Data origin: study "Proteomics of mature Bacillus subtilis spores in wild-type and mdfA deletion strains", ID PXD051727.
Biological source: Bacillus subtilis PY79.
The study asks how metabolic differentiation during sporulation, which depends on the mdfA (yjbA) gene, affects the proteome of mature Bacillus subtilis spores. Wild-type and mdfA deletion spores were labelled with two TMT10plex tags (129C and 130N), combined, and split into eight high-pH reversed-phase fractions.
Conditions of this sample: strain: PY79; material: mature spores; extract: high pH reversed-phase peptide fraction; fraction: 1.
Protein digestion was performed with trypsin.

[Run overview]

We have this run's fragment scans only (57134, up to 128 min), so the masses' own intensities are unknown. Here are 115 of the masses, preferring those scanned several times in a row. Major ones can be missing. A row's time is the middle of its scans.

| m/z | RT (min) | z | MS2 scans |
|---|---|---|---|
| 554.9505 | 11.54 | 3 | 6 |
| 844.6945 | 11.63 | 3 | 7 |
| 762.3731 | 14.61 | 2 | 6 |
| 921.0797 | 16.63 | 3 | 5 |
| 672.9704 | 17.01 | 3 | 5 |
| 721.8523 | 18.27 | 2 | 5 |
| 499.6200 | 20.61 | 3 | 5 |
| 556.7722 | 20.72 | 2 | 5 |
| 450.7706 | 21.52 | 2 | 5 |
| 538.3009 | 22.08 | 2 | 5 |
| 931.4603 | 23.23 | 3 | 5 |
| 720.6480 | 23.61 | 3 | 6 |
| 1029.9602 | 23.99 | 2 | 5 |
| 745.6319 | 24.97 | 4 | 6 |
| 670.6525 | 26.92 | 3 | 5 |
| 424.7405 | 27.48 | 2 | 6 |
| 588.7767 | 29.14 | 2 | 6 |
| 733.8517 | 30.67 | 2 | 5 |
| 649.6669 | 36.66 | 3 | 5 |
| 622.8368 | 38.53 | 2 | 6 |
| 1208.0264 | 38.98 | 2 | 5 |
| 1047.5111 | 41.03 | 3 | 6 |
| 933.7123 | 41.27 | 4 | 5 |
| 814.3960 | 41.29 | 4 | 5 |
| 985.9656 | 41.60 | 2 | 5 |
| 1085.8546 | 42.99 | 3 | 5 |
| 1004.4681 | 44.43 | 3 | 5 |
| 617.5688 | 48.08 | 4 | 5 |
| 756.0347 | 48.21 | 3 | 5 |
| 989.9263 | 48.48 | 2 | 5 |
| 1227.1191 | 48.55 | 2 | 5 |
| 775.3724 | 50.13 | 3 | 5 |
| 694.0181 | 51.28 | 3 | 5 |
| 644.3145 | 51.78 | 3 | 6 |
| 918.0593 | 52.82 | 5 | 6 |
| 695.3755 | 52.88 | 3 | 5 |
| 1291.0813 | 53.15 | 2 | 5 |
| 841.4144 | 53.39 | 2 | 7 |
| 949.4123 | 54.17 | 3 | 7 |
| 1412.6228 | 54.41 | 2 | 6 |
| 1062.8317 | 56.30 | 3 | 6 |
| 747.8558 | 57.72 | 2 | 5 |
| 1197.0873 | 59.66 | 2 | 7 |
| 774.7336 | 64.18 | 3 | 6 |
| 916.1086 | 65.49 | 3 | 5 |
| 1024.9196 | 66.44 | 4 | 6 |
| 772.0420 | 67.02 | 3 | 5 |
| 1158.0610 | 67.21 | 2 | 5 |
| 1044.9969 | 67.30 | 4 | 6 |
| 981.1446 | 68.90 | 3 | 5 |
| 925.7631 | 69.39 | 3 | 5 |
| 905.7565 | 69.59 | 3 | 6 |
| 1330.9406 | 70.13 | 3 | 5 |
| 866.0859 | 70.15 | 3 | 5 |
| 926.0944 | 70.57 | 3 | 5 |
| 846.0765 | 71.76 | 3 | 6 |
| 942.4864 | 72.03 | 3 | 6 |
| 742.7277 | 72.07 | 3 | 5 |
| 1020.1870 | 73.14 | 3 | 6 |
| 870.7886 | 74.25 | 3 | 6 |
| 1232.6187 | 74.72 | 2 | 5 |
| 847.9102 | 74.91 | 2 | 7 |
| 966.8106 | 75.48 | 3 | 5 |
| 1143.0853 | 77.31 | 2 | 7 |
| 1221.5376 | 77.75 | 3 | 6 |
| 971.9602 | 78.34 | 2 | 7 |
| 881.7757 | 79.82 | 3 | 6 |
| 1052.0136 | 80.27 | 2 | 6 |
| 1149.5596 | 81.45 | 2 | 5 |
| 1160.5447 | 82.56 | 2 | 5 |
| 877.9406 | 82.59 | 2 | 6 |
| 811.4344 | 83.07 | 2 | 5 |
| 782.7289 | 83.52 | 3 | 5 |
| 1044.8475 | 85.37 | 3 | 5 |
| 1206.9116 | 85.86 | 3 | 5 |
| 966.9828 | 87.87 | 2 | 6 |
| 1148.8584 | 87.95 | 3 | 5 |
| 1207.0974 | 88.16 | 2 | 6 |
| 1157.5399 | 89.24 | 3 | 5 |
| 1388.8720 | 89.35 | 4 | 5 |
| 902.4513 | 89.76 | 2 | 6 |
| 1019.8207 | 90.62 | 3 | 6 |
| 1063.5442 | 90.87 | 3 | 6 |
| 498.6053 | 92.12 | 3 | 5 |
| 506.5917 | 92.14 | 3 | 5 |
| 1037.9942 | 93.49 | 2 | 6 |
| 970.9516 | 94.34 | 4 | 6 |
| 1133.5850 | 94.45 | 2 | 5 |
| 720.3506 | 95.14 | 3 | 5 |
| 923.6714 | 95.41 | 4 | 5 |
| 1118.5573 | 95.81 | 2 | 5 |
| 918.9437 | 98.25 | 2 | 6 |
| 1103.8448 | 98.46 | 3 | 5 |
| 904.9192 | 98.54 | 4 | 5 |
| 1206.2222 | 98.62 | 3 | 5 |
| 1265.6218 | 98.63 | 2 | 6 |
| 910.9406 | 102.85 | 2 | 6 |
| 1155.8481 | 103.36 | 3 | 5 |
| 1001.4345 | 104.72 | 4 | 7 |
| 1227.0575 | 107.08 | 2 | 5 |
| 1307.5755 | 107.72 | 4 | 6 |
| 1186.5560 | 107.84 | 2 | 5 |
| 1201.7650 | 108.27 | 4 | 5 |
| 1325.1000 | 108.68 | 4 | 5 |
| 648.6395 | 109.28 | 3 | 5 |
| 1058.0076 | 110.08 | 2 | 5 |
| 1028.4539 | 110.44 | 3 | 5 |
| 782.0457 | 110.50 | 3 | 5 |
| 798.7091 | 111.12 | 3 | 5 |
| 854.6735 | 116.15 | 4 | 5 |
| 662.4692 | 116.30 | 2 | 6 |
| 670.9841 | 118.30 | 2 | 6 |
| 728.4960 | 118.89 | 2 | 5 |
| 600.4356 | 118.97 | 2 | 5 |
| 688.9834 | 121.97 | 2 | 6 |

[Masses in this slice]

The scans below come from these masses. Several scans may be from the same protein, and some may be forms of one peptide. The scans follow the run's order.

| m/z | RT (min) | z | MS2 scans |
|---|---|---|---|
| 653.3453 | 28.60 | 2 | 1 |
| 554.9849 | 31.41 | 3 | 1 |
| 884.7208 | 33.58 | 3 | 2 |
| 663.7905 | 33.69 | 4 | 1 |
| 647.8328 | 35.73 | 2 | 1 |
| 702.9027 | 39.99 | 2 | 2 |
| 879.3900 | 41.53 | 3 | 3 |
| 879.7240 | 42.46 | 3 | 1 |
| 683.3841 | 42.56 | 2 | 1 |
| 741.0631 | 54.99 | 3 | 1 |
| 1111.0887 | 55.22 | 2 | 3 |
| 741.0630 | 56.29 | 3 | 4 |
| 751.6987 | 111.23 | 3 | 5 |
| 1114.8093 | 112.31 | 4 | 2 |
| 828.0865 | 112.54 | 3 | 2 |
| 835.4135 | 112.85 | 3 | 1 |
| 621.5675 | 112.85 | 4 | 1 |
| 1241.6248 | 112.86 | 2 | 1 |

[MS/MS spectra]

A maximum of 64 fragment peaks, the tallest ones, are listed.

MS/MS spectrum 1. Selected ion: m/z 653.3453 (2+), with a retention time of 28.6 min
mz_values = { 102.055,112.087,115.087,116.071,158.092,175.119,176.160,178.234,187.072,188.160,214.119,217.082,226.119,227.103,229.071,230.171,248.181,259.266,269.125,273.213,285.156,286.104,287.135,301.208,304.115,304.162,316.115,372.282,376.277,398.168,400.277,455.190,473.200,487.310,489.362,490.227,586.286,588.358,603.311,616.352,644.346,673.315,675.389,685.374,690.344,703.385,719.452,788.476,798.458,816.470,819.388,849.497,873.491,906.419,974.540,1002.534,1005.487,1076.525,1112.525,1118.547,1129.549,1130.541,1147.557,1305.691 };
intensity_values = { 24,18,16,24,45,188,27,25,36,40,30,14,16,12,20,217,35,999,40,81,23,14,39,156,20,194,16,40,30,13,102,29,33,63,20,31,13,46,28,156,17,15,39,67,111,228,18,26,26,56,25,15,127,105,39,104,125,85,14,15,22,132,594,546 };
Best match: [TMT6plex]-AVSESLGEER (confidence 99%)
Protein: Adenylosuccinate lyase (purB, P12047)
Assigned peaks: 102.055 = immonium E | 112.087 = immonium R-NH3 | 158.092 = y1-NH3 | 175.119 = y1 | 230.171 = intact tag | 273.213 = a1 | 286.104 = int(SES-H2O) | 287.135 = y2-NH3 | 301.208 = b1 | 304.115 = int(SES) | 304.162 = y2 | 316.115 = int(GEE) | 372.282 = a2 | 400.277 = b2 | 473.200 = y4-NH3 | 487.310 = b3 | 490.227 = y4 | 586.286 = y5-NH3 | 588.358 = a4 | 603.311 = y5 | 616.352 = b4 | 644.346 = precursor-H2O(2+) | 673.315 = y6-NH3 | 675.389 = a5 | 685.374 = b5-H2O | 690.344 = y6 | 703.385 = b5 | 788.476 = a6 | 798.458 = b6-H2O | 816.470 = b6 | 819.388 = y7 | 873.491 = b7 | 906.419 = y8 | 974.540 = a8 | 1002.534 = b8 | 1005.487 = y9 | 1305.691 = precursor

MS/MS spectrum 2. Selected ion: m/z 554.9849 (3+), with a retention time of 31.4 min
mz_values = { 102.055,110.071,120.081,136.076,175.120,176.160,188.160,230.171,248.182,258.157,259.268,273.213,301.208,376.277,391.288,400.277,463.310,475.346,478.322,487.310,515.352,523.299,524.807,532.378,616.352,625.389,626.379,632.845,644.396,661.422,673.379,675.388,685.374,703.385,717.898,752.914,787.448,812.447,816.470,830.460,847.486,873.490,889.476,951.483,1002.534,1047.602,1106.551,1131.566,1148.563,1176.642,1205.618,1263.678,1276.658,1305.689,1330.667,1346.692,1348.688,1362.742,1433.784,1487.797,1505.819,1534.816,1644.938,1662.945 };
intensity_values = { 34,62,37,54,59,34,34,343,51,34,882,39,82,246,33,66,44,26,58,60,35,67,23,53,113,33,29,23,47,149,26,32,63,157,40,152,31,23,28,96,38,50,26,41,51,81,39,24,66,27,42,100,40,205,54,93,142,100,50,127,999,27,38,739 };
Relative to scan 1, the neutral mass is about 357.26 Da heavier. Recurring here: scan 1's b1, b2, b3, b4, b5, b6, b7 and b8. Shifted by that mass: scan 1's y1 to 532.378 (y2 here), y2 to 661.422 (y3 here), y4 to 847.486 (y5 here), y6 to 1047.602 (y7 here), y7 to 1176.642 (y8 here).
Best match: [TMT6plex]-AVSESLGEERK[TMT6plex] (confidence 99%)
Protein: Adenylosuccinate lyase (purB, P12047)
Assigned peaks: 102.055 = immonium E | 230.171 = intact tag | 273.213 = a1 | 301.208 = b1 | 376.277 = y1 | 400.277 = b2 | 487.310 = b3 | 515.352 = y2-NH3 | 532.378 = y2 | 616.352 = b4 | 644.396 = y3-NH3 | 661.422 = y3 | 675.388 = a5 | 685.374 = b5-H2O | 703.385 = b5 | 816.470 = b6 | 830.460 = y5-NH3 | 847.486 = y5 | 873.490 = b7 | 1002.534 = b8 | 1047.602 = y7 | 1131.566 = b9 | 1176.642 = y8 | 1263.678 = y9 | 1362.742 = y10 | 1662.945 = precursor

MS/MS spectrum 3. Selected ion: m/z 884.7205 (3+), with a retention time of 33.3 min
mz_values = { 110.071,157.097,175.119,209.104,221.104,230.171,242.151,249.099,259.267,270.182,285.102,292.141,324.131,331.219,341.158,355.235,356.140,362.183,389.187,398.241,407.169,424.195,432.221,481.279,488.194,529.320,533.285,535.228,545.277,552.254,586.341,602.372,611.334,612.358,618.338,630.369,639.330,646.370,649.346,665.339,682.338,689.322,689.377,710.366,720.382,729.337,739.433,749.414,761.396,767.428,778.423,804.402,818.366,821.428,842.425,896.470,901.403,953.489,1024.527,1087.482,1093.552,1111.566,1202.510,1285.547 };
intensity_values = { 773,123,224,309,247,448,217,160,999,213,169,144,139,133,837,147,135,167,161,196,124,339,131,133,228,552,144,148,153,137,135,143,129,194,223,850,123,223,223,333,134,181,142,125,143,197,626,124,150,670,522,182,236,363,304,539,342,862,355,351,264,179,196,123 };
Best match: [TMT6plex]-IGETHEGASQM[Oxidation]DWM[Oxidation]EQEQER (confidence 98%)
Protein: Elongation factor G (fusA, P80868)
Assigned peaks: 110.071 = immonium H | 175.119 = y1 | 230.171 = intact tag | 324.131 = int(HEG) | 432.221 = y3 | 529.320 = b3 | 602.372 = a4 | 612.358 = b4-H2O | 630.369 = b4 | 689.322 = y5 | 739.433 = a5 | 749.414 = b5-H2O | 767.428 = b5 | 818.366 = y6 | 896.470 = b6 | 901.403 = y7-CH4SO | 953.489 = b7 | 1024.527 = b8 | 1087.482 = y8-CH4SO | 1093.552 = b9-H2O | 1111.566 = b9 | 1202.510 = y9-CH4SO

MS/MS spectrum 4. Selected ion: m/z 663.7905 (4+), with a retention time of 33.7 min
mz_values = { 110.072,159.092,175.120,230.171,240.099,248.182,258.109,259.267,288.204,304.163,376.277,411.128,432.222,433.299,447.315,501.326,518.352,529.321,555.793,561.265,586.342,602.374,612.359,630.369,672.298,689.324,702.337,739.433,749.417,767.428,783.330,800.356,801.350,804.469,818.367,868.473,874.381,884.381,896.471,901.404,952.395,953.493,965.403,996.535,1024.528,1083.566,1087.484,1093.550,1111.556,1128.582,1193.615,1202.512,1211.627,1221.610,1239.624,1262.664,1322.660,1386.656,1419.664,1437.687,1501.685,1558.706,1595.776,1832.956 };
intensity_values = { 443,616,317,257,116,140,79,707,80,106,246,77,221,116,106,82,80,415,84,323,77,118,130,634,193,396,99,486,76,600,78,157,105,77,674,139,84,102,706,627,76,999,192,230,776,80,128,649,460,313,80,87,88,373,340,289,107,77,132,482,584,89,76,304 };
Same neutral mass as scan 3, at another charge and at about the same time. Shared peaks include scan 3's b6, b7, b8, b9, y1, y3, y5 and y6.
Best match: [TMT6plex]-IGETHEGASQM[Oxidation]DWM[Oxidation]EQEQER (confidence 99%)
Protein: Elongation factor G (fusA, P80868)
Assigned peaks: 110.072 = immonium H | 159.092 = immonium W | 175.120 = y1 | 230.171 = intact tag | 240.099 = int(EQ-H2O) | 258.109 = int(EQ) | 304.163 = y2 | 432.222 = y3 | 501.326 = a3 | 529.321 = b3 | 561.265 = y4 | 602.374 = a4 | 612.359 = b4-H2O | 630.369 = b4 | 672.298 = y5-NH3 | 689.324 = y5 | 739.433 = a5 | 749.417 = b5-H2O | 767.428 = b5 | 800.356 = y6-H2O | 818.367 = y6 | 868.473 = a6 | 896.471 = b6 | 901.404 = y7-CH4SO | 953.493 = b7 | 965.403 = y7 | 996.535 = a8 | 1024.528 = b8 | 1083.566 = a9 | 1087.484 = y8-CH4SO | 1093.550 = b9-H2O | 1111.556 = b9 | 1202.512 = y9-CH4SO | 1211.627 = a10 | 1221.610 = b10-H2O | 1239.624 = b10 | 1322.660 = b11-CH4SO | 1386.656 = b11 | 1437.687 = b12-CH4SO | 1501.685 = b12

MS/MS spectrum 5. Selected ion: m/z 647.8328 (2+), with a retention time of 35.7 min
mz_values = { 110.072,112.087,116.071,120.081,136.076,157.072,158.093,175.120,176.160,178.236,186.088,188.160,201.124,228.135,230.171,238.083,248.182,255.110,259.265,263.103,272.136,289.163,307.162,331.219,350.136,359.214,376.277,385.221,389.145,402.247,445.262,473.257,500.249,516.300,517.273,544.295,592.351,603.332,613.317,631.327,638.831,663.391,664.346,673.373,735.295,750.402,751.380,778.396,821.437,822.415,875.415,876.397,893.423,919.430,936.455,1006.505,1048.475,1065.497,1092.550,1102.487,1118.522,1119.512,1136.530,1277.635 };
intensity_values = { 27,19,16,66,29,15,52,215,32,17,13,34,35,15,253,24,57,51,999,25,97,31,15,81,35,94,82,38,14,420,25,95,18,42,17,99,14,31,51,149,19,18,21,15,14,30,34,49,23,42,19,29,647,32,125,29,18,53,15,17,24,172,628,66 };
Best match: [TMT6plex]-ENASFDINR (confidence 99%)
Protein: Adenylosuccinate lyase (purB, P12047)
Assigned peaks: 112.087 = immonium R-NH3 | 120.081 = immonium F | 158.093 = y1-NH3 | 175.120 = y1 | 186.088 = int(NA) | 228.135 = int(IN) | 230.171 = intact tag | 263.103 = int(FD) | 272.136 = y2-NH3 | 289.163 = y2 | 331.219 = a1 | 350.136 = int(SFD) | 359.214 = b1 | 385.221 = y3-NH3 | 402.247 = y3 | 445.262 = a2 | 473.257 = b2 | 500.249 = y4-NH3 | 516.300 = a3 | 517.273 = y4 | 544.295 = b3 | 603.332 = a4 | 613.317 = b4-H2O | 631.327 = b4 | 638.831 = precursor-H2O(2+) | 664.346 = y5 | 750.402 = a5 | 751.380 = y6 | 778.396 = b5 | 822.415 = y7 | 875.415 = b6-H2O | 876.397 = b6-NH3 | 893.423 = b6 | 919.430 = y8-NH3 | 936.455 = y8 | 1006.505 = b7

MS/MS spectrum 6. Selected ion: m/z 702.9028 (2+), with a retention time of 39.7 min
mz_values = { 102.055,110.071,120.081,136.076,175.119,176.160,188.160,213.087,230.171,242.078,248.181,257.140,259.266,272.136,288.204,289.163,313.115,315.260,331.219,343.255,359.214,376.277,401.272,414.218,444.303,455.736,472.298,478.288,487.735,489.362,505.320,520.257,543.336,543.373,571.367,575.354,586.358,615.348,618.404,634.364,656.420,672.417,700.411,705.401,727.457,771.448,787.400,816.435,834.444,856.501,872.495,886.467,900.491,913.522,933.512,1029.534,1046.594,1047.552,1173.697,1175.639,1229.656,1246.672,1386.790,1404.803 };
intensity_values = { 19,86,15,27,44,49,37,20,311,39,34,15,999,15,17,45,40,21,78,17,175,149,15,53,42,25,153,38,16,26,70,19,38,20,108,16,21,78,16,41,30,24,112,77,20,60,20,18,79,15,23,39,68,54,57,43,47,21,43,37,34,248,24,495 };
Best match: [TMT6plex]-ELVEAEEK[TMT6plex] (confidence 99%)
Protein: Adenylosuccinate lyase (purB, P12047)
Assigned peaks: 102.055 = immonium E | 230.171 = intact tag | 331.219 = a1 | 359.214 = b1 | 376.277 = y1 | 444.303 = a2 | 472.298 = b2 | 505.320 = y2 | 543.373 = a3 | 571.367 = b3 | 634.364 = y3 | 672.417 = a4 | 700.411 = b4 | 705.401 = y4 | 771.448 = b5 | 816.435 = y5-H2O | 834.444 = y5 | 872.495 = a6 | 900.491 = b6 | 933.512 = y6 | 1029.534 = b7 | 1046.594 = y7 | 1404.803 = precursor

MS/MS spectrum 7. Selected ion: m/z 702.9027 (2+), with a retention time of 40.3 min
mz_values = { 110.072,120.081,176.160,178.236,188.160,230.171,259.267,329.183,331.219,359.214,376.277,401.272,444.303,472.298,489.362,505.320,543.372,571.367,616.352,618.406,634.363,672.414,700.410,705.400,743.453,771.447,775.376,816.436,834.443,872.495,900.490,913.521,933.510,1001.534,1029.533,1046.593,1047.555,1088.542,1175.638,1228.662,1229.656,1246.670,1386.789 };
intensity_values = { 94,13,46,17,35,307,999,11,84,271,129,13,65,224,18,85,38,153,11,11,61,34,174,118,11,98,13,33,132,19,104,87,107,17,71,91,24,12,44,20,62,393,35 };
Same precursor as scan 6. Shared peaks include scan 6's b7, y1, y2, y3, y4, y5, y6 and y7.
Best match: [TMT6plex]-ELVEAEEK[TMT6plex] (confidence 99%)
Protein: Adenylosuccinate lyase (purB, P12047)
Assigned peaks: 230.171 = intact tag | 331.219 = a1 | 359.214 = b1 | 376.277 = y1 | 444.303 = a2 | 472.298 = b2 | 505.320 = y2 | 543.372 = a3 | 571.367 = b3 | 616.352 = y3-H2O | 634.363 = y3 | 672.414 = a4 | 700.410 = b4 | 705.400 = y4 | 743.453 = a5 | 771.447 = b5 | 816.436 = y5-H2O | 834.443 = y5 | 872.495 = a6 | 900.490 = b6 | 933.510 = y6 | 1001.534 = a7 | 1029.533 = b7 | 1046.593 = y7

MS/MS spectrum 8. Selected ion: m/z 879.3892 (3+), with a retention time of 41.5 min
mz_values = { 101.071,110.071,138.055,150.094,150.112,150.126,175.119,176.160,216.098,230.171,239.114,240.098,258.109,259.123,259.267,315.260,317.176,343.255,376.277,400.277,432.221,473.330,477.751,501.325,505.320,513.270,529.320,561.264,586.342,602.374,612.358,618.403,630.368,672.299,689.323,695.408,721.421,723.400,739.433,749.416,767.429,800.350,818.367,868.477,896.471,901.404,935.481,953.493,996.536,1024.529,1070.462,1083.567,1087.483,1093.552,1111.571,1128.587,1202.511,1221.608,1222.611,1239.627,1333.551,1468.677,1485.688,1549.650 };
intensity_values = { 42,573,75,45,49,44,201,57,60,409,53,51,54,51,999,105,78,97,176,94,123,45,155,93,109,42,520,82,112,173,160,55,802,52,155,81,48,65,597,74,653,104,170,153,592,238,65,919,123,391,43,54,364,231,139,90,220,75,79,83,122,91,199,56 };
Relative to scan 4, the neutral mass is about 15.99 Da lighter. Recurring here: that scan's b8, b9, b10, y1, y3, y4, y5 and y6. Shifted by that mass: that scan's b12 to 1485.688.
Best match: [TMT6plex]-IGETHEGASQMDWM[Oxidation]EQEQER (confidence 90%) or [TMT6plex]-IGETHEGASQM[Oxidation]DWMEQEQER (confidence 5%)
Positional isomers that this scan does not fully resolve.
Protein: Elongation factor G (fusA, P80868)
Assigned peaks (first sequence): 101.071 = immonium Q | 110.071 = immonium H | 175.119 = y1 | 216.098 = int(SQ) | 230.171 = intact tag | 239.114 = int(TH) | 240.098 = int(EQ-H2O) | 258.109 = int(EQ) | 315.260 = a1 | 343.255 = b1 | 400.277 = b2 | 432.221 = y3 | 501.325 = a3 | 529.320 = b3 | 561.264 = y4 | 602.374 = a4 | 612.358 = b4-H2O | 630.368 = b4 | 672.299 = y5-NH3 | 689.323 = y5 | 739.433 = a5 | 749.416 = b5-H2O | 767.429 = b5 | 800.350 = y6-H2O | 818.367 = y6 | 868.477 = a6 | 896.471 = b6 | 901.404 = y7-CH4SO | 935.481 = b7-H2O | 953.493 = b7 | 996.536 = a8 | 1024.529 = b8 | 1083.567 = a9 | 1087.483 = y8-CH4SO | 1093.552 = b9-H2O | 1111.571 = b9 | 1202.511 = y9-CH4SO | 1221.608 = b10-H2O | 1222.611 = b10-H2O 13C | 1239.627 = b10 | 1333.551 = y10-CH4SO | 1485.688 = b12

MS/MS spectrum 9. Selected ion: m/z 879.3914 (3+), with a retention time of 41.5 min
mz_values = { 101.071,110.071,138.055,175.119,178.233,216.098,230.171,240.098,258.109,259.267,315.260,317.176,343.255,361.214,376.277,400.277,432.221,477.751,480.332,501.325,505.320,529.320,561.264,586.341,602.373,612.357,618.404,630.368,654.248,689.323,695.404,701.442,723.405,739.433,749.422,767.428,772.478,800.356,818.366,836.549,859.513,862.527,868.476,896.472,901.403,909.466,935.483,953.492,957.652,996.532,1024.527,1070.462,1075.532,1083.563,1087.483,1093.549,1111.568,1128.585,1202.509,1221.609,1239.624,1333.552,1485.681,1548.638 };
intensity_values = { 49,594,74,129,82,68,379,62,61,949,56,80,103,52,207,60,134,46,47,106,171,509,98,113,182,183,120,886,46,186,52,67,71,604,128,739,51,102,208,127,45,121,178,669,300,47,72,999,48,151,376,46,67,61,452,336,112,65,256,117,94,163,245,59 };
The same precursor as scan 8 and at about the same time. Shared peaks include that scan's b9, b10, b12, y1, y3, y4, y5 and y6.
Best match: [TMT6plex]-IGETHEGASQMDWM[Oxidation]EQEQER (confidence 90%) or [TMT6plex]-IGETHEGASQM[Oxidation]DWMEQEQER (confidence 10%)
Positional isomers that this scan does not fully resolve.
Protein: Elongation factor G (fusA, P80868)
Assigned peaks (first sequence): 101.071 = immonium Q | 110.071 = immonium H | 175.119 = y1 | 216.098 = int(SQ) | 230.171 = intact tag | 240.098 = int(EQ-H2O) | 258.109 = int(EQ) | 315.260 = a1 | 343.255 = b1 | 400.277 = b2 | 432.221 = y3 | 501.325 = a3 | 529.320 = b3 | 561.264 = y4 | 602.373 = a4 | 612.357 = b4-H2O | 630.368 = b4 | 689.323 = y5 | 739.433 = a5 | 749.422 = b5-H2O | 767.428 = b5 | 800.356 = y6-H2O | 818.366 = y6 | 868.476 = a6 | 896.472 = b6 | 901.403 = y7-CH4SO | 935.483 = b7-H2O | 953.492 = b7 | 996.532 = a8 | 1024.527 = b8 | 1083.563 = a9 | 1087.483 = y8-CH4SO | 1093.549 = b9-H2O | 1111.568 = b9 | 1202.509 = y9-CH4SO | 1221.609 = b10-H2O | 1239.624 = b10 | 1333.552 = y10-CH4SO | 1485.681 = b12 | 1548.638 = y12-CH4SO

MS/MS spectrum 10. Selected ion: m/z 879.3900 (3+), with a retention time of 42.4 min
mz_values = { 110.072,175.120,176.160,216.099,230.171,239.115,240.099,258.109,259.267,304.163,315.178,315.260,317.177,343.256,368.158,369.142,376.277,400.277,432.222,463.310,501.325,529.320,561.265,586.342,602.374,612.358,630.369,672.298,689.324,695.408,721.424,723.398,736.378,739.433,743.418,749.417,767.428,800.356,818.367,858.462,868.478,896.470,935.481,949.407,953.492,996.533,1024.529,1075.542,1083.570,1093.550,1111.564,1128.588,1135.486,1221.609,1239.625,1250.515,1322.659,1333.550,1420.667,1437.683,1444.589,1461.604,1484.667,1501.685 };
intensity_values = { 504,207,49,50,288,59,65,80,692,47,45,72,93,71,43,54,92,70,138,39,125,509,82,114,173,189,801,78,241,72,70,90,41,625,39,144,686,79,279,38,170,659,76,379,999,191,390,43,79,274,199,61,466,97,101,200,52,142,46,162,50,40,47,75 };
Same precursor as scan 8. A modification may sit on another residue here, which would move the fragments between the two sites. Shared peaks include that scan's b8, b9, b10, y1, y3, y4, y5 and y6.
Best match: [TMT6plex]-IGETHEGASQM[Oxidation]DWMEQEQER (confidence 99%)
Protein: Elongation factor G (fusA, P80868)
Assigned peaks: 110.072 = immonium H | 175.120 = y1 | 216.099 = int(SQ) | 230.171 = intact tag | 239.115 = int(TH) | 240.099 = int(EQ-H2O) | 258.109 = int(EQ) | 304.163 = y2 | 315.260 = a1 | 343.256 = b1 | 368.158 = int(ETH) | 400.277 = b2 | 432.222 = y3 | 501.325 = a3 | 529.320 = b3 | 561.265 = y4 | 602.374 = a4 | 612.358 = b4-H2O | 630.369 = b4 | 672.298 = y5-NH3 | 689.324 = y5 | 739.433 = a5 | 749.417 = b5-H2O | 767.428 = b5 | 800.356 = y6-H2O | 818.367 = y6 | 868.478 = a6 | 896.470 = b6 | 935.481 = b7-H2O | 949.407 = y7 | 953.492 = b7 | 996.533 = a8 | 1024.529 = b8 | 1083.570 = a9 | 1093.550 = b9-H2O | 1111.564 = b9 | 1135.486 = y8 | 1221.609 = b10-H2O | 1239.625 = b10 | 1250.515 = y9 | 1322.659 = b11-CH4SO | 1333.550 = y10-CH4SO | 1437.683 = b12-CH4SO | 1461.604 = y11-CH4SO | 1484.667 = b12-NH3 | 1501.685 = b12

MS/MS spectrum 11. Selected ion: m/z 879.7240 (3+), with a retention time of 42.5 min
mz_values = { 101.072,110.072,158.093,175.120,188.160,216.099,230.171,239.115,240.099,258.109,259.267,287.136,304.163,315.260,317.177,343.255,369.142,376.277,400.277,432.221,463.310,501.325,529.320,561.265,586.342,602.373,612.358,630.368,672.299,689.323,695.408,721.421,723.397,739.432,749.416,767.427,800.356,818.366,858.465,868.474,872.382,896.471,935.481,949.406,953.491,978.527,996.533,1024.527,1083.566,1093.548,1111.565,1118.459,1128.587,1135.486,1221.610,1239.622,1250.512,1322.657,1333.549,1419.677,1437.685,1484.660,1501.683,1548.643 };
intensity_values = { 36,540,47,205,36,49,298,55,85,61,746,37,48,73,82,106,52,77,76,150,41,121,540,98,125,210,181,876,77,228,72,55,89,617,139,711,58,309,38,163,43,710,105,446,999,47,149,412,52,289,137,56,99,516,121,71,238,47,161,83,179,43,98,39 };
Best match: [TMT6plex]-IGETHEGASQM[Oxidation]DWMEQEQER isolated at M+1 (confidence 99%)
Protein: Elongation factor G (fusA, P80868)
Assigned peaks: 101.072 = immonium Q | 110.072 = immonium H | 158.093 = y1-NH3 | 175.120 = y1 | 216.099 = int(SQ) | 230.171 = intact tag | 239.115 = int(TH) | 240.099 = int(EQ-H2O) | 258.109 = int(EQ) | 287.136 = y2-NH3 | 304.163 = y2 | 315.260 = a1 | 343.255 = b1 | 400.277 = b2 | 432.221 = y3 | 501.325 = a3 | 529.320 = b3 | 561.265 = y4 | 602.373 = a4 | 612.358 = b4-H2O | 630.368 = b4 | 672.299 = y5-NH3 | 689.323 = y5 | 739.432 = a5 | 749.416 = b5-H2O | 767.427 = b5 | 800.356 = y6-H2O | 818.366 = y6 | 868.474 = a6 | 896.471 = b6 | 935.481 = b7-H2O | 949.406 = y7 | 953.491 = b7 | 996.533 = a8 | 1024.527 = b8 | 1083.566 = a9 | 1093.548 = b9-H2O | 1111.565 = b9 | 1118.459 = y8-NH3 | 1135.486 = y8 | 1221.610 = b10-H2O | 1239.622 = b10 | 1250.512 = y9 | 1322.657 = b11-CH4SO | 1333.549 = y10-CH4SO | 1437.685 = b12-CH4SO | 1484.660 = b12-NH3 | 1501.683 = b12 | 1548.643 = y12-CH4SO

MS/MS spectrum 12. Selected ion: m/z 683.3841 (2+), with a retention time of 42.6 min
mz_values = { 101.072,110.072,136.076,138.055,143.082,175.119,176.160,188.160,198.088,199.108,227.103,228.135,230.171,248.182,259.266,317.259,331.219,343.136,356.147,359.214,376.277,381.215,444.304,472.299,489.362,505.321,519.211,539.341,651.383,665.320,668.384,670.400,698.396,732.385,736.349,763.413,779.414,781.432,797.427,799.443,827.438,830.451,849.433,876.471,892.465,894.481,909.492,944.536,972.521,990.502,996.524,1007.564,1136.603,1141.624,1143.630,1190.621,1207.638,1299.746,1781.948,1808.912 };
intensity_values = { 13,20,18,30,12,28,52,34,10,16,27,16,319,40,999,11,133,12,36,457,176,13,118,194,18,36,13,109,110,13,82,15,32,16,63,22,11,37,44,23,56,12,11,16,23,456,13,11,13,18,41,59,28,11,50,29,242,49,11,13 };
Best match: [TMT6plex]-EIPEEYK[TMT6plex] (confidence 99%)
Protein: Elongation factor G (fusA, P80868)
Assigned peaks: 136.076 = immonium Y | 199.108 = int(PE-CO) | 227.103 = int(PE) | 230.171 = intact tag | 331.219 = a1 | 356.147 = int(PEE) | 359.214 = b1 | 376.277 = y1 | 444.304 = a2 | 472.299 = b2 | 519.211 = int(PEEY) | 539.341 = y2 | 668.384 = y3 | 670.400 = a4 | 698.396 = b4 | 779.414 = y4-H2O | 797.427 = y4 | 799.443 = a5 | 827.438 = b5 | 876.471 = y5-H2O | 894.481 = y5 | 990.502 = b6 | 1007.564 = y6

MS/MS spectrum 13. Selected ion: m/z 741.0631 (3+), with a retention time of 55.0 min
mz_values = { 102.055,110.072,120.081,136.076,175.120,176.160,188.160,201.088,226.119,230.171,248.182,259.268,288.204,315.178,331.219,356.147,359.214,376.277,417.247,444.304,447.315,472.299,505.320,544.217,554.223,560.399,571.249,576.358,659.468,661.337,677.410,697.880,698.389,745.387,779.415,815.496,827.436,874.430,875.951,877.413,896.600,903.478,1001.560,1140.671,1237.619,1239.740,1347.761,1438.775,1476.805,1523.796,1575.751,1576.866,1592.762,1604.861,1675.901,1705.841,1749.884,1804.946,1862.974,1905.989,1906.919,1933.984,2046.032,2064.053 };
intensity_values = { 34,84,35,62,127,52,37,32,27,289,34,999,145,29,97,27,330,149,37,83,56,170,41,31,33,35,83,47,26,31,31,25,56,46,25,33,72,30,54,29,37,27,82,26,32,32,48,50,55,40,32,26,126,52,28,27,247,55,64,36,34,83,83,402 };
Compared with scan 12, the neutral mass is about 855.41 Da heavier. Recurring here: that scan's b1, b2, b4 and b5. Moved by the same mass: that scan's y3 to 1523.796 (y10 here), y5 to 1749.884 (y12 here), y6 to 1862.974 (y13 here).
Best match: [TMT6plex]-EIPEEYK[TMT6plex]EQAEELR (confidence 99%)
Protein: Elongation factor G (fusA, P80868)
Assigned peaks: 102.055 = immonium E | 136.076 = immonium Y | 175.120 = y1 | 230.171 = intact tag | 288.204 = y2 | 331.219 = a1 | 356.147 = int(PEE) | 359.214 = b1 | 417.247 = y3 | 444.304 = a2 | 472.299 = b2 | 697.880 = y9(2+) | 698.389 = b4 | 745.387 = y6 | 779.415 = int(EEYK[TMT6plex]) | 827.436 = b5 | 874.430 = y7 | 1347.761 = b7 | 1476.805 = b8 | 1523.796 = y10 | 1576.866 = a9 | 1604.861 = b9 | 1675.901 = b10 | 1749.884 = y12 | 1804.946 = b11 | 1862.974 = y13 | 1905.989 = a12 | 1933.984 = b12

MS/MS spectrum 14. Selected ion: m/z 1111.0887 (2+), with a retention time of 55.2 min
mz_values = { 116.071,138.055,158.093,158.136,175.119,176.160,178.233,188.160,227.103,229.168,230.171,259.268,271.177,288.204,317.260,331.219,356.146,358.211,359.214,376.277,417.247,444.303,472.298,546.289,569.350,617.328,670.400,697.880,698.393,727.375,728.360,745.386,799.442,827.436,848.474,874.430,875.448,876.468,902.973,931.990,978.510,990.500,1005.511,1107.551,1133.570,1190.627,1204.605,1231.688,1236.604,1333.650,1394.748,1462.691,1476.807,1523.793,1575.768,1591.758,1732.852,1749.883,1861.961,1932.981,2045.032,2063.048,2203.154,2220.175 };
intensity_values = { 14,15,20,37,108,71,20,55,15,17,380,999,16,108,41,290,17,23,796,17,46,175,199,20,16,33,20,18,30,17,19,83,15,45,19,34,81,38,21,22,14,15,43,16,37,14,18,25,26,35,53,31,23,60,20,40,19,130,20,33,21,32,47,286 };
Same neutral mass as scan 13, in a different charge state and at about the same time. The peaks in common include scan 13's y1, y2, y3, y6, y7, y9(2+), y10 and y12.
Best match: [TMT6plex]-EIPEEYK[TMT6plex]EQAEELR (confidence 99%)
Protein: Elongation factor G (fusA, P80868)
Assigned peaks: 158.093 = y1-NH3 | 175.119 = y1 | 227.103 = int(PE) | 230.171 = intact tag | 271.177 = y2-NH3 | 288.204 = y2 | 331.219 = a1 | 356.146 = int(PEE) | 359.214 = b1 | 417.247 = y3 | 444.303 = a2 | 472.298 = b2 | 546.289 = y4 | 569.350 = b3 | 617.328 = y5 | 670.400 = a4 | 697.880 = y9(2+) | 698.393 = b4 | 727.375 = y6-H2O | 728.360 = y6-NH3 | 745.386 = y6 | 799.442 = a5 | 827.436 = b5 | 874.430 = y7 | 875.448 = y12(2+) | 876.468 = int(PEEYK[TMT6plex]) | 902.973 = b11(2+) | 931.990 = y13(2+) | 990.500 = b6 | 1005.511 = int(PEEYK[TMT6plex]E) | 1231.688 = y8 | 1394.748 = y9 | 1476.807 = b8 | 1523.793 = y10 | 1732.852 = y12-NH3 | 1749.883 = y12

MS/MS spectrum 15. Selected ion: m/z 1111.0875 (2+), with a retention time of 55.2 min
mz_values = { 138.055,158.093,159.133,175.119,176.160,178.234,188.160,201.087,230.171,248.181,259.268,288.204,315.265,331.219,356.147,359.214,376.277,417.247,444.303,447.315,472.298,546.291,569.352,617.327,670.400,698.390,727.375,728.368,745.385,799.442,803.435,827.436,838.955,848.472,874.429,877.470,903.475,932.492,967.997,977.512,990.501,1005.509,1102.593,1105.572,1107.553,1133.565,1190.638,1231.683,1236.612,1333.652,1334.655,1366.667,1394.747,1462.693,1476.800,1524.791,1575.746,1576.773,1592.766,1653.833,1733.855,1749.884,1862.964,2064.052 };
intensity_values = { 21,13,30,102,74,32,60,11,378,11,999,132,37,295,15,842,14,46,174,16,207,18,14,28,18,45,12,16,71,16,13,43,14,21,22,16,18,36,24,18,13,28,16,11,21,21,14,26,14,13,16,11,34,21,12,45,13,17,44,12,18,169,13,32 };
Same precursor as scan 14 and at about the same time. The peaks in common include that scan's y3, y4, y5, y6, y7, y8, y9 and y12.
Best match: [TMT6plex]-EIPEEYK[TMT6plex]EQAEELR (confidence 99%)
Protein: Elongation factor G (fusA, P80868)
Assigned peaks: 158.093 = y1-NH3 | 175.119 = y1 | 201.087 = int(AE) | 230.171 = intact tag | 288.204 = y2 | 331.219 = a1 | 356.147 = int(PEE) | 359.214 = b1 | 417.247 = y3 | 444.303 = a2 | 472.298 = b2 | 546.291 = y4 | 569.352 = b3 | 617.327 = y5 | 670.400 = a4 | 698.390 = b4 | 727.375 = y6-H2O | 745.385 = y6 | 799.442 = a5 | 827.436 = b5 | 874.429 = y7 | 990.501 = b6 | 1005.509 = int(PEEYK[TMT6plex]E) | 1231.683 = y8 | 1394.747 = y9 | 1476.800 = b8 | 1749.884 = y12 | 1862.964 = y13

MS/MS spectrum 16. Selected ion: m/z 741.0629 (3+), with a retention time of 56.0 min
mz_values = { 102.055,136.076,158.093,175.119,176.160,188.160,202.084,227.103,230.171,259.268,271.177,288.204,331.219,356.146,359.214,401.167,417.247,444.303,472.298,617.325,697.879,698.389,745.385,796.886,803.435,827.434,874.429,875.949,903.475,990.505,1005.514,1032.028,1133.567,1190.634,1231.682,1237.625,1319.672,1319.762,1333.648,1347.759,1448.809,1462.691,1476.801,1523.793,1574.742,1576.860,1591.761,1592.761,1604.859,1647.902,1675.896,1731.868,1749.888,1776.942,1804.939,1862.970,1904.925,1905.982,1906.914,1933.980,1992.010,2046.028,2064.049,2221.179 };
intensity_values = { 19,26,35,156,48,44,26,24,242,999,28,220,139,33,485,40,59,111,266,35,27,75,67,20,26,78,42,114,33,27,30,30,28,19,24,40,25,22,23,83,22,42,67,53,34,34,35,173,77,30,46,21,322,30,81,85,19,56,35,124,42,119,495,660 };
Same precursor as scan 13. The peaks in common include that scan's y2, y3, y6, y7, y9(2+), y10, y12 and y13.
Best match: [TMT6plex]-EIPEEYK[TMT6plex]EQAEELR (confidence 99%)
Protein: Elongation factor G (fusA, P80868)
Assigned peaks: 102.055 = immonium E | 136.076 = immonium Y | 158.093 = y1-NH3 | 175.119 = y1 | 227.103 = int(PE) | 230.171 = intact tag | 271.177 = y2-NH3 | 288.204 = y2 | 331.219 = a1 | 356.146 = int(PEE) | 359.214 = b1 | 417.247 = y3 | 444.303 = a2 | 472.298 = b2 | 617.325 = y5 | 697.879 = y9(2+) | 698.389 = b4 | 745.385 = y6 | 827.434 = b5 | 874.429 = y7 | 990.505 = b6 | 1005.514 = int(PEEYK[TMT6plex]E) | 1231.682 = y8 | 1319.762 = a7 | 1347.759 = b7 | 1448.809 = a8 | 1476.801 = b8 | 1523.793 = y10 | 1576.860 = a9 | 1604.859 = b9 | 1647.902 = a10 | 1675.896 = b10 | 1731.868 = y12-H2O | 1749.888 = y12 | 1776.942 = a11 | 1804.939 = b11 | 1862.970 = y13 | 1905.982 = a12 | 1933.980 = b12 | 2221.179 = precursor

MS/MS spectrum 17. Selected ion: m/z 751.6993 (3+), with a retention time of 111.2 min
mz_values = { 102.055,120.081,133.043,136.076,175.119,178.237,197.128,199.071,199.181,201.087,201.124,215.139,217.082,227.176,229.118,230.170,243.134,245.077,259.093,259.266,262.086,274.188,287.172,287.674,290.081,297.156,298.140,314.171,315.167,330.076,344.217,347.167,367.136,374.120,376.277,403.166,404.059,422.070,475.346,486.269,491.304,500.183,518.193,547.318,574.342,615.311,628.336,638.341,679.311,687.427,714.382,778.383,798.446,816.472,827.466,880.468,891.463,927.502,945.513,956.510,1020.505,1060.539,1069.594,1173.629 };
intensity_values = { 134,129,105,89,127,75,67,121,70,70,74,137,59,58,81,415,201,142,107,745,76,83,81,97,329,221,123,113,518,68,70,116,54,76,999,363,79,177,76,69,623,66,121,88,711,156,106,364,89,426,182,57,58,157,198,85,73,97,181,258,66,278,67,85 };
Best match: NSLIEAVC[Carbamidomethyl]ELDEELM[Oxidation]DK[TMT6plex] (confidence 90%)
Protein: Elongation factor G (fusA, P80868)
Assigned peaks: 102.055 = immonium E | 133.043 = immonium C(cam) | 230.170 = intact tag | 287.172 = a3 | 297.156 = b3-H2O | 298.140 = b3-NH3 | 314.171 = int(IEA) | 315.167 = b3 | 374.120 = int(DEE) | 376.277 = y1 | 403.166 = int(C[Carbamidomethyl]EL) | 491.304 = y2 | 518.193 = int(C[Carbamidomethyl]ELD) | 574.342 = y3-CH4SO | 628.336 = b6 | 638.341 = y3 | 687.427 = y4-CH4SO | 816.472 = y5-CH4SO | 880.468 = y5 | 945.513 = y6-CH4SO | 1060.539 = y7-CH4SO | 1173.629 = y8-CH4SO

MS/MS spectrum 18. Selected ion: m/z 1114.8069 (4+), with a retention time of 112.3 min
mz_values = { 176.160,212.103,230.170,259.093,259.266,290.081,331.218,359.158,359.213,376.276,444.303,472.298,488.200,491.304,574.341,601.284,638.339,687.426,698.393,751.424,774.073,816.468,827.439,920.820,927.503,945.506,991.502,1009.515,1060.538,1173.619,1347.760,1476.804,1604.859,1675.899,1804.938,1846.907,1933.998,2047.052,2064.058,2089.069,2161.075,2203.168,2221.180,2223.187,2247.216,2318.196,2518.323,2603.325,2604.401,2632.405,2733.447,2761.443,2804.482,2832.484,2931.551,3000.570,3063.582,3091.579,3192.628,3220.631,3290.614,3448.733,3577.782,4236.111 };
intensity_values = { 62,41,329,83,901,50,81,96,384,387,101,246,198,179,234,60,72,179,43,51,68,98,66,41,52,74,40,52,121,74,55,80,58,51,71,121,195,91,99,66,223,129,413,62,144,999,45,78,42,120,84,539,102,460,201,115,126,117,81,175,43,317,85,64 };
Against scan 17, this peptide measures about 2203.12 Da heavier. Recurring here: scan 17's y1, y2 and y3. Shifted by that mass: that scan's b3 to 2518.323 (b17 here).
Best match: [TMT6plex]-EIPEEYK[TMT6plex]EQAEELRN[Deamidated]SLIEAVC[Carbamidomethyl]ELDEELM[Oxidation]DK[TMT6plex] (confidence 75%) or [TMT6plex]-EIPEEYK[TMT6plex]EQAEELRNSLIEAVC[Carbamidomethyl]ELDEELM[Oxidation]DK[TMT6plex] isolated at M+1 (confidence 10%)
A deamidated peptide is hard to tell from a heavier isotope of the unmodified one.
Protein: Elongation factor G (fusA, P80868)
Assigned peaks (first sequence): 230.170 = intact tag | 331.218 = a1 | 359.213 = b1 | 376.276 = y1 | 444.303 = a2 | 472.298 = b2 | 491.304 = y2 | 574.341 = y3-CH4SO | 638.339 = y3 | 687.426 = y4-CH4SO | 698.393 = b4 | 751.424 = y4 | 816.468 = y5-CH4SO | 827.439 = b5 | 920.820 = b19(3+) | 945.506 = y6-CH4SO | 991.502 = y6-H2O | 1009.515 = y6 | 1060.538 = y7-CH4SO | 1173.619 = y8-CH4SO | 1347.760 = b7 | 1476.804 = b8 | 1604.859 = b9 | 1675.899 = b10 | 1804.938 = b11 | 1933.998 = b12 | 2047.052 = b13 | 2203.168 = b14 | 2318.196 = b15 | 2518.323 = b17 | 3448.733 = y25-H2O

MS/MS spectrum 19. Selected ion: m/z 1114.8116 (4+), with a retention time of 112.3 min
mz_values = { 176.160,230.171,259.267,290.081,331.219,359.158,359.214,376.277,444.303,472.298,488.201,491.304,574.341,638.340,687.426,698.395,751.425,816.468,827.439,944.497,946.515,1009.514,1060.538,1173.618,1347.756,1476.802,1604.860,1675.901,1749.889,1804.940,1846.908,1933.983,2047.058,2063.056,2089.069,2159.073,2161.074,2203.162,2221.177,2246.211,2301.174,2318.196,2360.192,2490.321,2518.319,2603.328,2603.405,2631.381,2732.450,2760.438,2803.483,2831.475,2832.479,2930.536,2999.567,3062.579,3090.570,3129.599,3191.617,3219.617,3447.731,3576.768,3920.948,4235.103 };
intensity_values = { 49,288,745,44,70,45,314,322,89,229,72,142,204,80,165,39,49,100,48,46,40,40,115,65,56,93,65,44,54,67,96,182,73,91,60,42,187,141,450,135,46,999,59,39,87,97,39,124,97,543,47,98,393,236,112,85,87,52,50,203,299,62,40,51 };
Against scan 17, this peptide measures about 2203.14 Da heavier. Shared peaks include that scan's y1, y2 and y3. Shifted by that mass: that scan's b3 to 2518.319 (b17 here), b6 to 2831.475 (b20 here).
Best match: [TMT6plex]-EIPEEYK[TMT6plex]EQAEELRN[Deamidated]SLIEAVC[Carbamidomethyl]ELDEELM[Oxidation]DK[TMT6plex] (confidence 75%) or [TMT6plex]-EIPEEYK[TMT6plex]EQAEELR[Deamidated]NSLIEAVC[Carbamidomethyl]ELDEELM[Oxidation]DK[TMT6plex] (confidence 15%)
Positional isomers that this scan does not fully resolve.
Protein: Elongation factor G (fusA, P80868)
Assigned peaks (first sequence): 230.171 = intact tag | 290.081 = int(C[Carbamidomethyl]E) | 331.219 = a1 | 359.214 = b1 | 376.277 = y1 | 444.303 = a2 | 472.298 = b2 | 491.304 = y2 | 574.341 = y3-CH4SO | 638.340 = y3 | 687.426 = y4-CH4SO | 698.395 = b4 | 751.425 = y4 | 816.468 = y5-CH4SO | 827.439 = b5 | 944.497 = b20(3+) | 1009.514 = y6 | 1060.538 = y7-CH4SO | 1173.618 = y8-CH4SO | 1347.756 = b7 | 1476.802 = b8 | 1604.860 = b9 | 1675.901 = b10 | 1804.940 = b11 | 1933.983 = b12 | 2047.058 = b13 | 2203.162 = b14 | 2301.174 = b15-NH3 | 2318.196 = b15 | 2490.321 = a17 | 2518.319 = b17 | 2603.405 = a18 | 2631.381 = b18 | 2732.450 = a19 | 2760.438 = b19 | 2803.483 = a20 | 2831.475 = b20 | 2930.536 = b21 | 3062.579 = a22 | 3090.570 = b22 | 3191.617 = a23 | 3219.617 = b23 | 3447.731 = b25 | 3576.768 = b26 | 3920.948 = y29-CH4SO

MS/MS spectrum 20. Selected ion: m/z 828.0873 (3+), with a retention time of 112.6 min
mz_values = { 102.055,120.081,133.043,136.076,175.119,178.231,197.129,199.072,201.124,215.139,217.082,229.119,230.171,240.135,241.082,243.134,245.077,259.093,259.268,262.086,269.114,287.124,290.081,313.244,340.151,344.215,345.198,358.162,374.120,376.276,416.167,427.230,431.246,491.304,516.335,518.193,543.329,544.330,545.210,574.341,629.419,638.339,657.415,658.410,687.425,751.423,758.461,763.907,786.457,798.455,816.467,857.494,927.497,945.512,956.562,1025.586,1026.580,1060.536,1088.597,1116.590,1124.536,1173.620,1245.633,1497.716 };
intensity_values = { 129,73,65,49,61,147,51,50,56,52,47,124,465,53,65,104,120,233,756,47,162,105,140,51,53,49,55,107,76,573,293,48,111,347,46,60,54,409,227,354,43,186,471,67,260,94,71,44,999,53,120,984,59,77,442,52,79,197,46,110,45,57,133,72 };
Against scan 17, this peptide measures about 229.16 Da heavier. The peaks in common include scan 17's y1, y2 and y3. Shifted by that mass: that scan's b3 to 544.330, b6 to 857.494.
Best match: [TMT6plex]-NSLIEAVC[Carbamidomethyl]ELDEELM[Oxidation]DK[TMT6plex] (confidence 99%)
Protein: Elongation factor G (fusA, P80868)
Assigned peaks: 102.055 = immonium E | 133.043 = immonium C(cam) | 201.124 = int(SL) | 215.139 = int(IE-CO) | 217.082 = int(DE-CO) | 229.119 = int(LD) | 230.171 = intact tag | 241.082 = int(EE-H2O) | 243.134 = int(IE) | 245.077 = int(DE) | 259.093 = int(EE) | 262.086 = int(C[Carbamidomethyl]E-CO) | 290.081 = int(C[Carbamidomethyl]E) | 340.151 = int(ELD-H2O) | 344.215 = b1 | 358.162 = int(ELD) | 374.120 = int(DEE) | 376.276 = y1 | 431.246 = b2 | 491.304 = y2 | 516.335 = a3 | 518.193 = int(C[Carbamidomethyl]ELD) | 544.330 = b3 | 574.341 = y3-CH4SO | 629.419 = a4 | 638.339 = y3 | 657.415 = b4 | 687.425 = y4-CH4SO | 751.423 = y4 | 758.461 = a5 | 786.457 = b5 | 816.467 = y5-CH4SO | 857.494 = b6 | 945.512 = y6-CH4SO | 956.562 = b7 | 1060.536 = y7-CH4SO | 1088.597 = a8 | 1116.590 = b8 | 1124.536 = y7 | 1173.620 = y8-CH4SO | 1245.633 = b9

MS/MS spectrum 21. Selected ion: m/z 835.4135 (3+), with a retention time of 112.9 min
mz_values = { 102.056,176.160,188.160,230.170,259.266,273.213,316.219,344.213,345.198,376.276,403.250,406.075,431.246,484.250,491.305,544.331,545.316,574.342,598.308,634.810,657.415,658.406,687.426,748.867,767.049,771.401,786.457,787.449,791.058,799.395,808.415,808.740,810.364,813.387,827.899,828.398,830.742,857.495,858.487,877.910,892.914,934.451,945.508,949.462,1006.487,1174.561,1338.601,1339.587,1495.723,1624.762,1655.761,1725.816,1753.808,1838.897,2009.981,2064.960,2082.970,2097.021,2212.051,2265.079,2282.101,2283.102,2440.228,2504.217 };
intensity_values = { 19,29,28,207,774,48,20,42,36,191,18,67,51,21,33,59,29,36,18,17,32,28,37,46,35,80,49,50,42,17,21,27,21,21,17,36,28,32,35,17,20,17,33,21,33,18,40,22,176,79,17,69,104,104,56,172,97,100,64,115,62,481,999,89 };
Relative to scan 20, this peptide measures about 21.98 Da heavier. Recurring here: that scan's b1, b2, b3, b4, b5, b6, y1 and y2.
Best match: [TMT6plex]-NSLIEAVC[Carbamidomethyl]ELDEELM[Oxidation]DK[TMT6plex] and a sodium ion in place of a proton (+21.982 Da), position not fixed by the fragments (confidence 90%)
Protein: Elongation factor G (fusA, P80868)
Assigned peaks: 102.056 = immonium E | 230.170 = intact tag | 316.219 = a1 | 344.213 = b1 | 376.276 = y1 | 403.250 = a2 | 431.246 = b2 | 491.305 = y2 | 544.331 = b3 | 574.342 = y3-CH4SO | 657.415 = b4 | 687.426 = y4-CH4SO | 786.457 = b5 | 857.495 = b6 | 945.508 = y6-CH4SO | 1495.723 = b11 | 1624.762 = b12 | 1725.816 = a13 | 1753.808 = b13 | 2064.960 = b16-CH4SO | 2097.021 = y16-CH4SO | 2504.217 = precursor

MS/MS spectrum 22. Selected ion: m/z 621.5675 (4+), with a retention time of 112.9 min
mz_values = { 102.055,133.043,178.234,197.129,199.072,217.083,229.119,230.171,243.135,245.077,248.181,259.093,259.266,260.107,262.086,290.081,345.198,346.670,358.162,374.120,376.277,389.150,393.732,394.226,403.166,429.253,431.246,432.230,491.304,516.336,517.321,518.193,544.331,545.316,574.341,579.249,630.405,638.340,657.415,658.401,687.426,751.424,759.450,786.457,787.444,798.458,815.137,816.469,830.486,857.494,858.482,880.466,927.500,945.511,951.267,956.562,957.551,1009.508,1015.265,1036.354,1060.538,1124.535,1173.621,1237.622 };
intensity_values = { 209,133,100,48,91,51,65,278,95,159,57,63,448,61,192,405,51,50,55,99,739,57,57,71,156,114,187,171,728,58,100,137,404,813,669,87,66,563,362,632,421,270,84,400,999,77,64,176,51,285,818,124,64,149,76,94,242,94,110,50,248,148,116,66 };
Best match: [TMT6plex]-NSLIEAVC[Carbamidomethyl]ELDEELM[Oxidation]DK[TMT6plex] isolated at M+1 (confidence 98%)
Protein: Elongation factor G (fusA, P80868)
Assigned peaks: 102.055 = immonium E | 133.043 = immonium C(cam) | 230.171 = intact tag | 358.162 = int(ELD) | 374.120 = int(DEE) | 376.277 = y1 | 389.150 = int(VC[Carbamidomethyl]E) | 403.166 = int(C[Carbamidomethyl]EL) | 431.246 = b2 | 491.304 = y2 | 516.336 = a3 | 518.193 = int(C[Carbamidomethyl]ELD) | 544.331 = b3 | 574.341 = y3-CH4SO | 638.340 = y3 | 657.415 = b4 | 687.426 = y4-CH4SO | 751.424 = y4 | 786.457 = b5 | 816.469 = y5-CH4SO | 857.494 = b6 | 880.466 = y5 | 945.511 = y6-CH4SO | 956.562 = b7 | 1009.508 = y6 | 1060.538 = y7-CH4SO | 1124.535 = y7 | 1173.621 = y8-CH4SO | 1237.622 = y8

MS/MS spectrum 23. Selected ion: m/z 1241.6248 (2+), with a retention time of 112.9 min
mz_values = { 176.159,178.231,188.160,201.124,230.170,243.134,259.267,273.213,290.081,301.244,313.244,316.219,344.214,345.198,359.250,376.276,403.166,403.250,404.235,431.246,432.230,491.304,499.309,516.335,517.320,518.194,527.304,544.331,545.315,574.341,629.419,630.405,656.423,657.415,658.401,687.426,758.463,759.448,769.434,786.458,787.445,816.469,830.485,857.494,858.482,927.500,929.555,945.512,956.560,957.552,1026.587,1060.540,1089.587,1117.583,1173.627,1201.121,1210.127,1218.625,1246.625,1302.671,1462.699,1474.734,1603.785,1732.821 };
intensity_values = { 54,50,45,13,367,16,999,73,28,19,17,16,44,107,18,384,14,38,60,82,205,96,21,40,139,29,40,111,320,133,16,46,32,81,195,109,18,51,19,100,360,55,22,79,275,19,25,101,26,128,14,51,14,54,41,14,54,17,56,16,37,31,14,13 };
The same neutral mass as scan 20, in a different charge state and at about the same time. Recurring here: that scan's b2, b3, b4, b5, b6, b7, y1 and y2.
Best match: [TMT6plex]-NSLIEAVC[Carbamidomethyl]ELDEELM[Oxidation]DK[TMT6plex] (confidence 99%)
Protein: Elongation factor G (fusA, P80868)
Assigned peaks: 230.170 = intact tag | 316.219 = a1 | 344.214 = b1 | 359.250 = y1-NH3 | 376.276 = y1 | 403.166 = int(C[Carbamidomethyl]EL) | 403.250 = a2 | 431.246 = b2 | 491.304 = y2 | 516.335 = a3 | 518.194 = int(C[Carbamidomethyl]ELD) | 527.304 = b3-NH3 | 544.331 = b3 | 574.341 = y3-CH4SO | 629.419 = a4 | 657.415 = b4 | 687.426 = y4-CH4SO | 758.463 = a5 | 769.434 = b5-NH3 | 786.458 = b5 | 816.469 = y5-CH4SO | 857.494 = b6 | 945.512 = y6-CH4SO | 956.560 = b7 | 1060.540 = y7-CH4SO | 1173.627 = y8-CH4SO | 1302.671 = y9-CH4SO | 1462.699 = y10-CH4SO

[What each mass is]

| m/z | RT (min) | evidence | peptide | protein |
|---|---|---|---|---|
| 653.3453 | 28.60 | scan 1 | [TMT6plex]-AVSESLGEER | purB |
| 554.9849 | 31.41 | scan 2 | [TMT6plex]-AVSESLGEERK[TMT6plex] | purB |
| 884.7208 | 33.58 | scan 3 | [TMT6plex]-IGETHEGASQM[Oxidation]DWM[Oxidation]EQEQER | fusA |
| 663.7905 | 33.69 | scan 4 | [TMT6plex]-IGETHEGASQM[Oxidation]DWM[Oxidation]EQEQER | fusA |
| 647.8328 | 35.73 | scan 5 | [TMT6plex]-ENASFDINR | purB |
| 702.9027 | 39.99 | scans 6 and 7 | [TMT6plex]-ELVEAEEK[TMT6plex] | purB |
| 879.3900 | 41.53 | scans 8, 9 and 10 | [TMT6plex]-IGETHEGASQM[Oxidation]DWMEQEQER | fusA |
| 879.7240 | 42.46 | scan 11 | [TMT6plex]-IGETHEGASQM[Oxidation]DWMEQEQER isolated at M+1 | fusA |
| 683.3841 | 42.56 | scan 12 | [TMT6plex]-EIPEEYK[TMT6plex] | fusA |
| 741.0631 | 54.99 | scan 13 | [TMT6plex]-EIPEEYK[TMT6plex]EQAEELR | fusA |
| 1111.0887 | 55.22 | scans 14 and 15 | [TMT6plex]-EIPEEYK[TMT6plex]EQAEELR | fusA |
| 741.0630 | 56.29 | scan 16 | [TMT6plex]-EIPEEYK[TMT6plex]EQAEELR | fusA |
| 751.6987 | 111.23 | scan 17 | NSLIEAVC[Carbamidomethyl]ELDEELM[Oxidation]DK[TMT6plex] | fusA |
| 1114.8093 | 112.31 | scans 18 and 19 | [TMT6plex]-EIPEEYK[TMT6plex]EQAEELRN[Deamidated]SLIEAVC[Carbamidomethyl]ELDEELM[Oxidation]DK[TMT6plex] (site uncertain) | fusA |
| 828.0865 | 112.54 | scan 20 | [TMT6plex]-NSLIEAVC[Carbamidomethyl]ELDEELM[Oxidation]DK[TMT6plex] | fusA |
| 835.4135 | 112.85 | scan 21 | [TMT6plex]-NSLIEAVC[Carbamidomethyl]ELDEELM[Oxidation]DK[TMT6plex] plus a sodium ion in place of a proton (+21.982 Da), site not determined | fusA |
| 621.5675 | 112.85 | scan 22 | [TMT6plex]-NSLIEAVC[Carbamidomethyl]ELDEELM[Oxidation]DK[TMT6plex] isolated at M+1 | fusA |
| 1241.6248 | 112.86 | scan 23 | [TMT6plex]-NSLIEAVC[Carbamidomethyl]ELDEELM[Oxidation]DK[TMT6plex] | fusA |

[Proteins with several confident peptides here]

- Scans 1, 2, 5, 6 and 7: 4 peptides of Adenylosuccinate lyase (purB, P12047). These scans cover residues 50-58, 76-86 and 391-398 of its 431 residues.
- Scans 3, 4, 8, 9, 10, 11, 12, 13, 14, 15, 16, 17, 18, 19, 20, 21, 22 and 23: 5 peptides of Elongation factor G (fusA, P80868). These scans cover residues 40-59 and 198-228 of its 692 residues.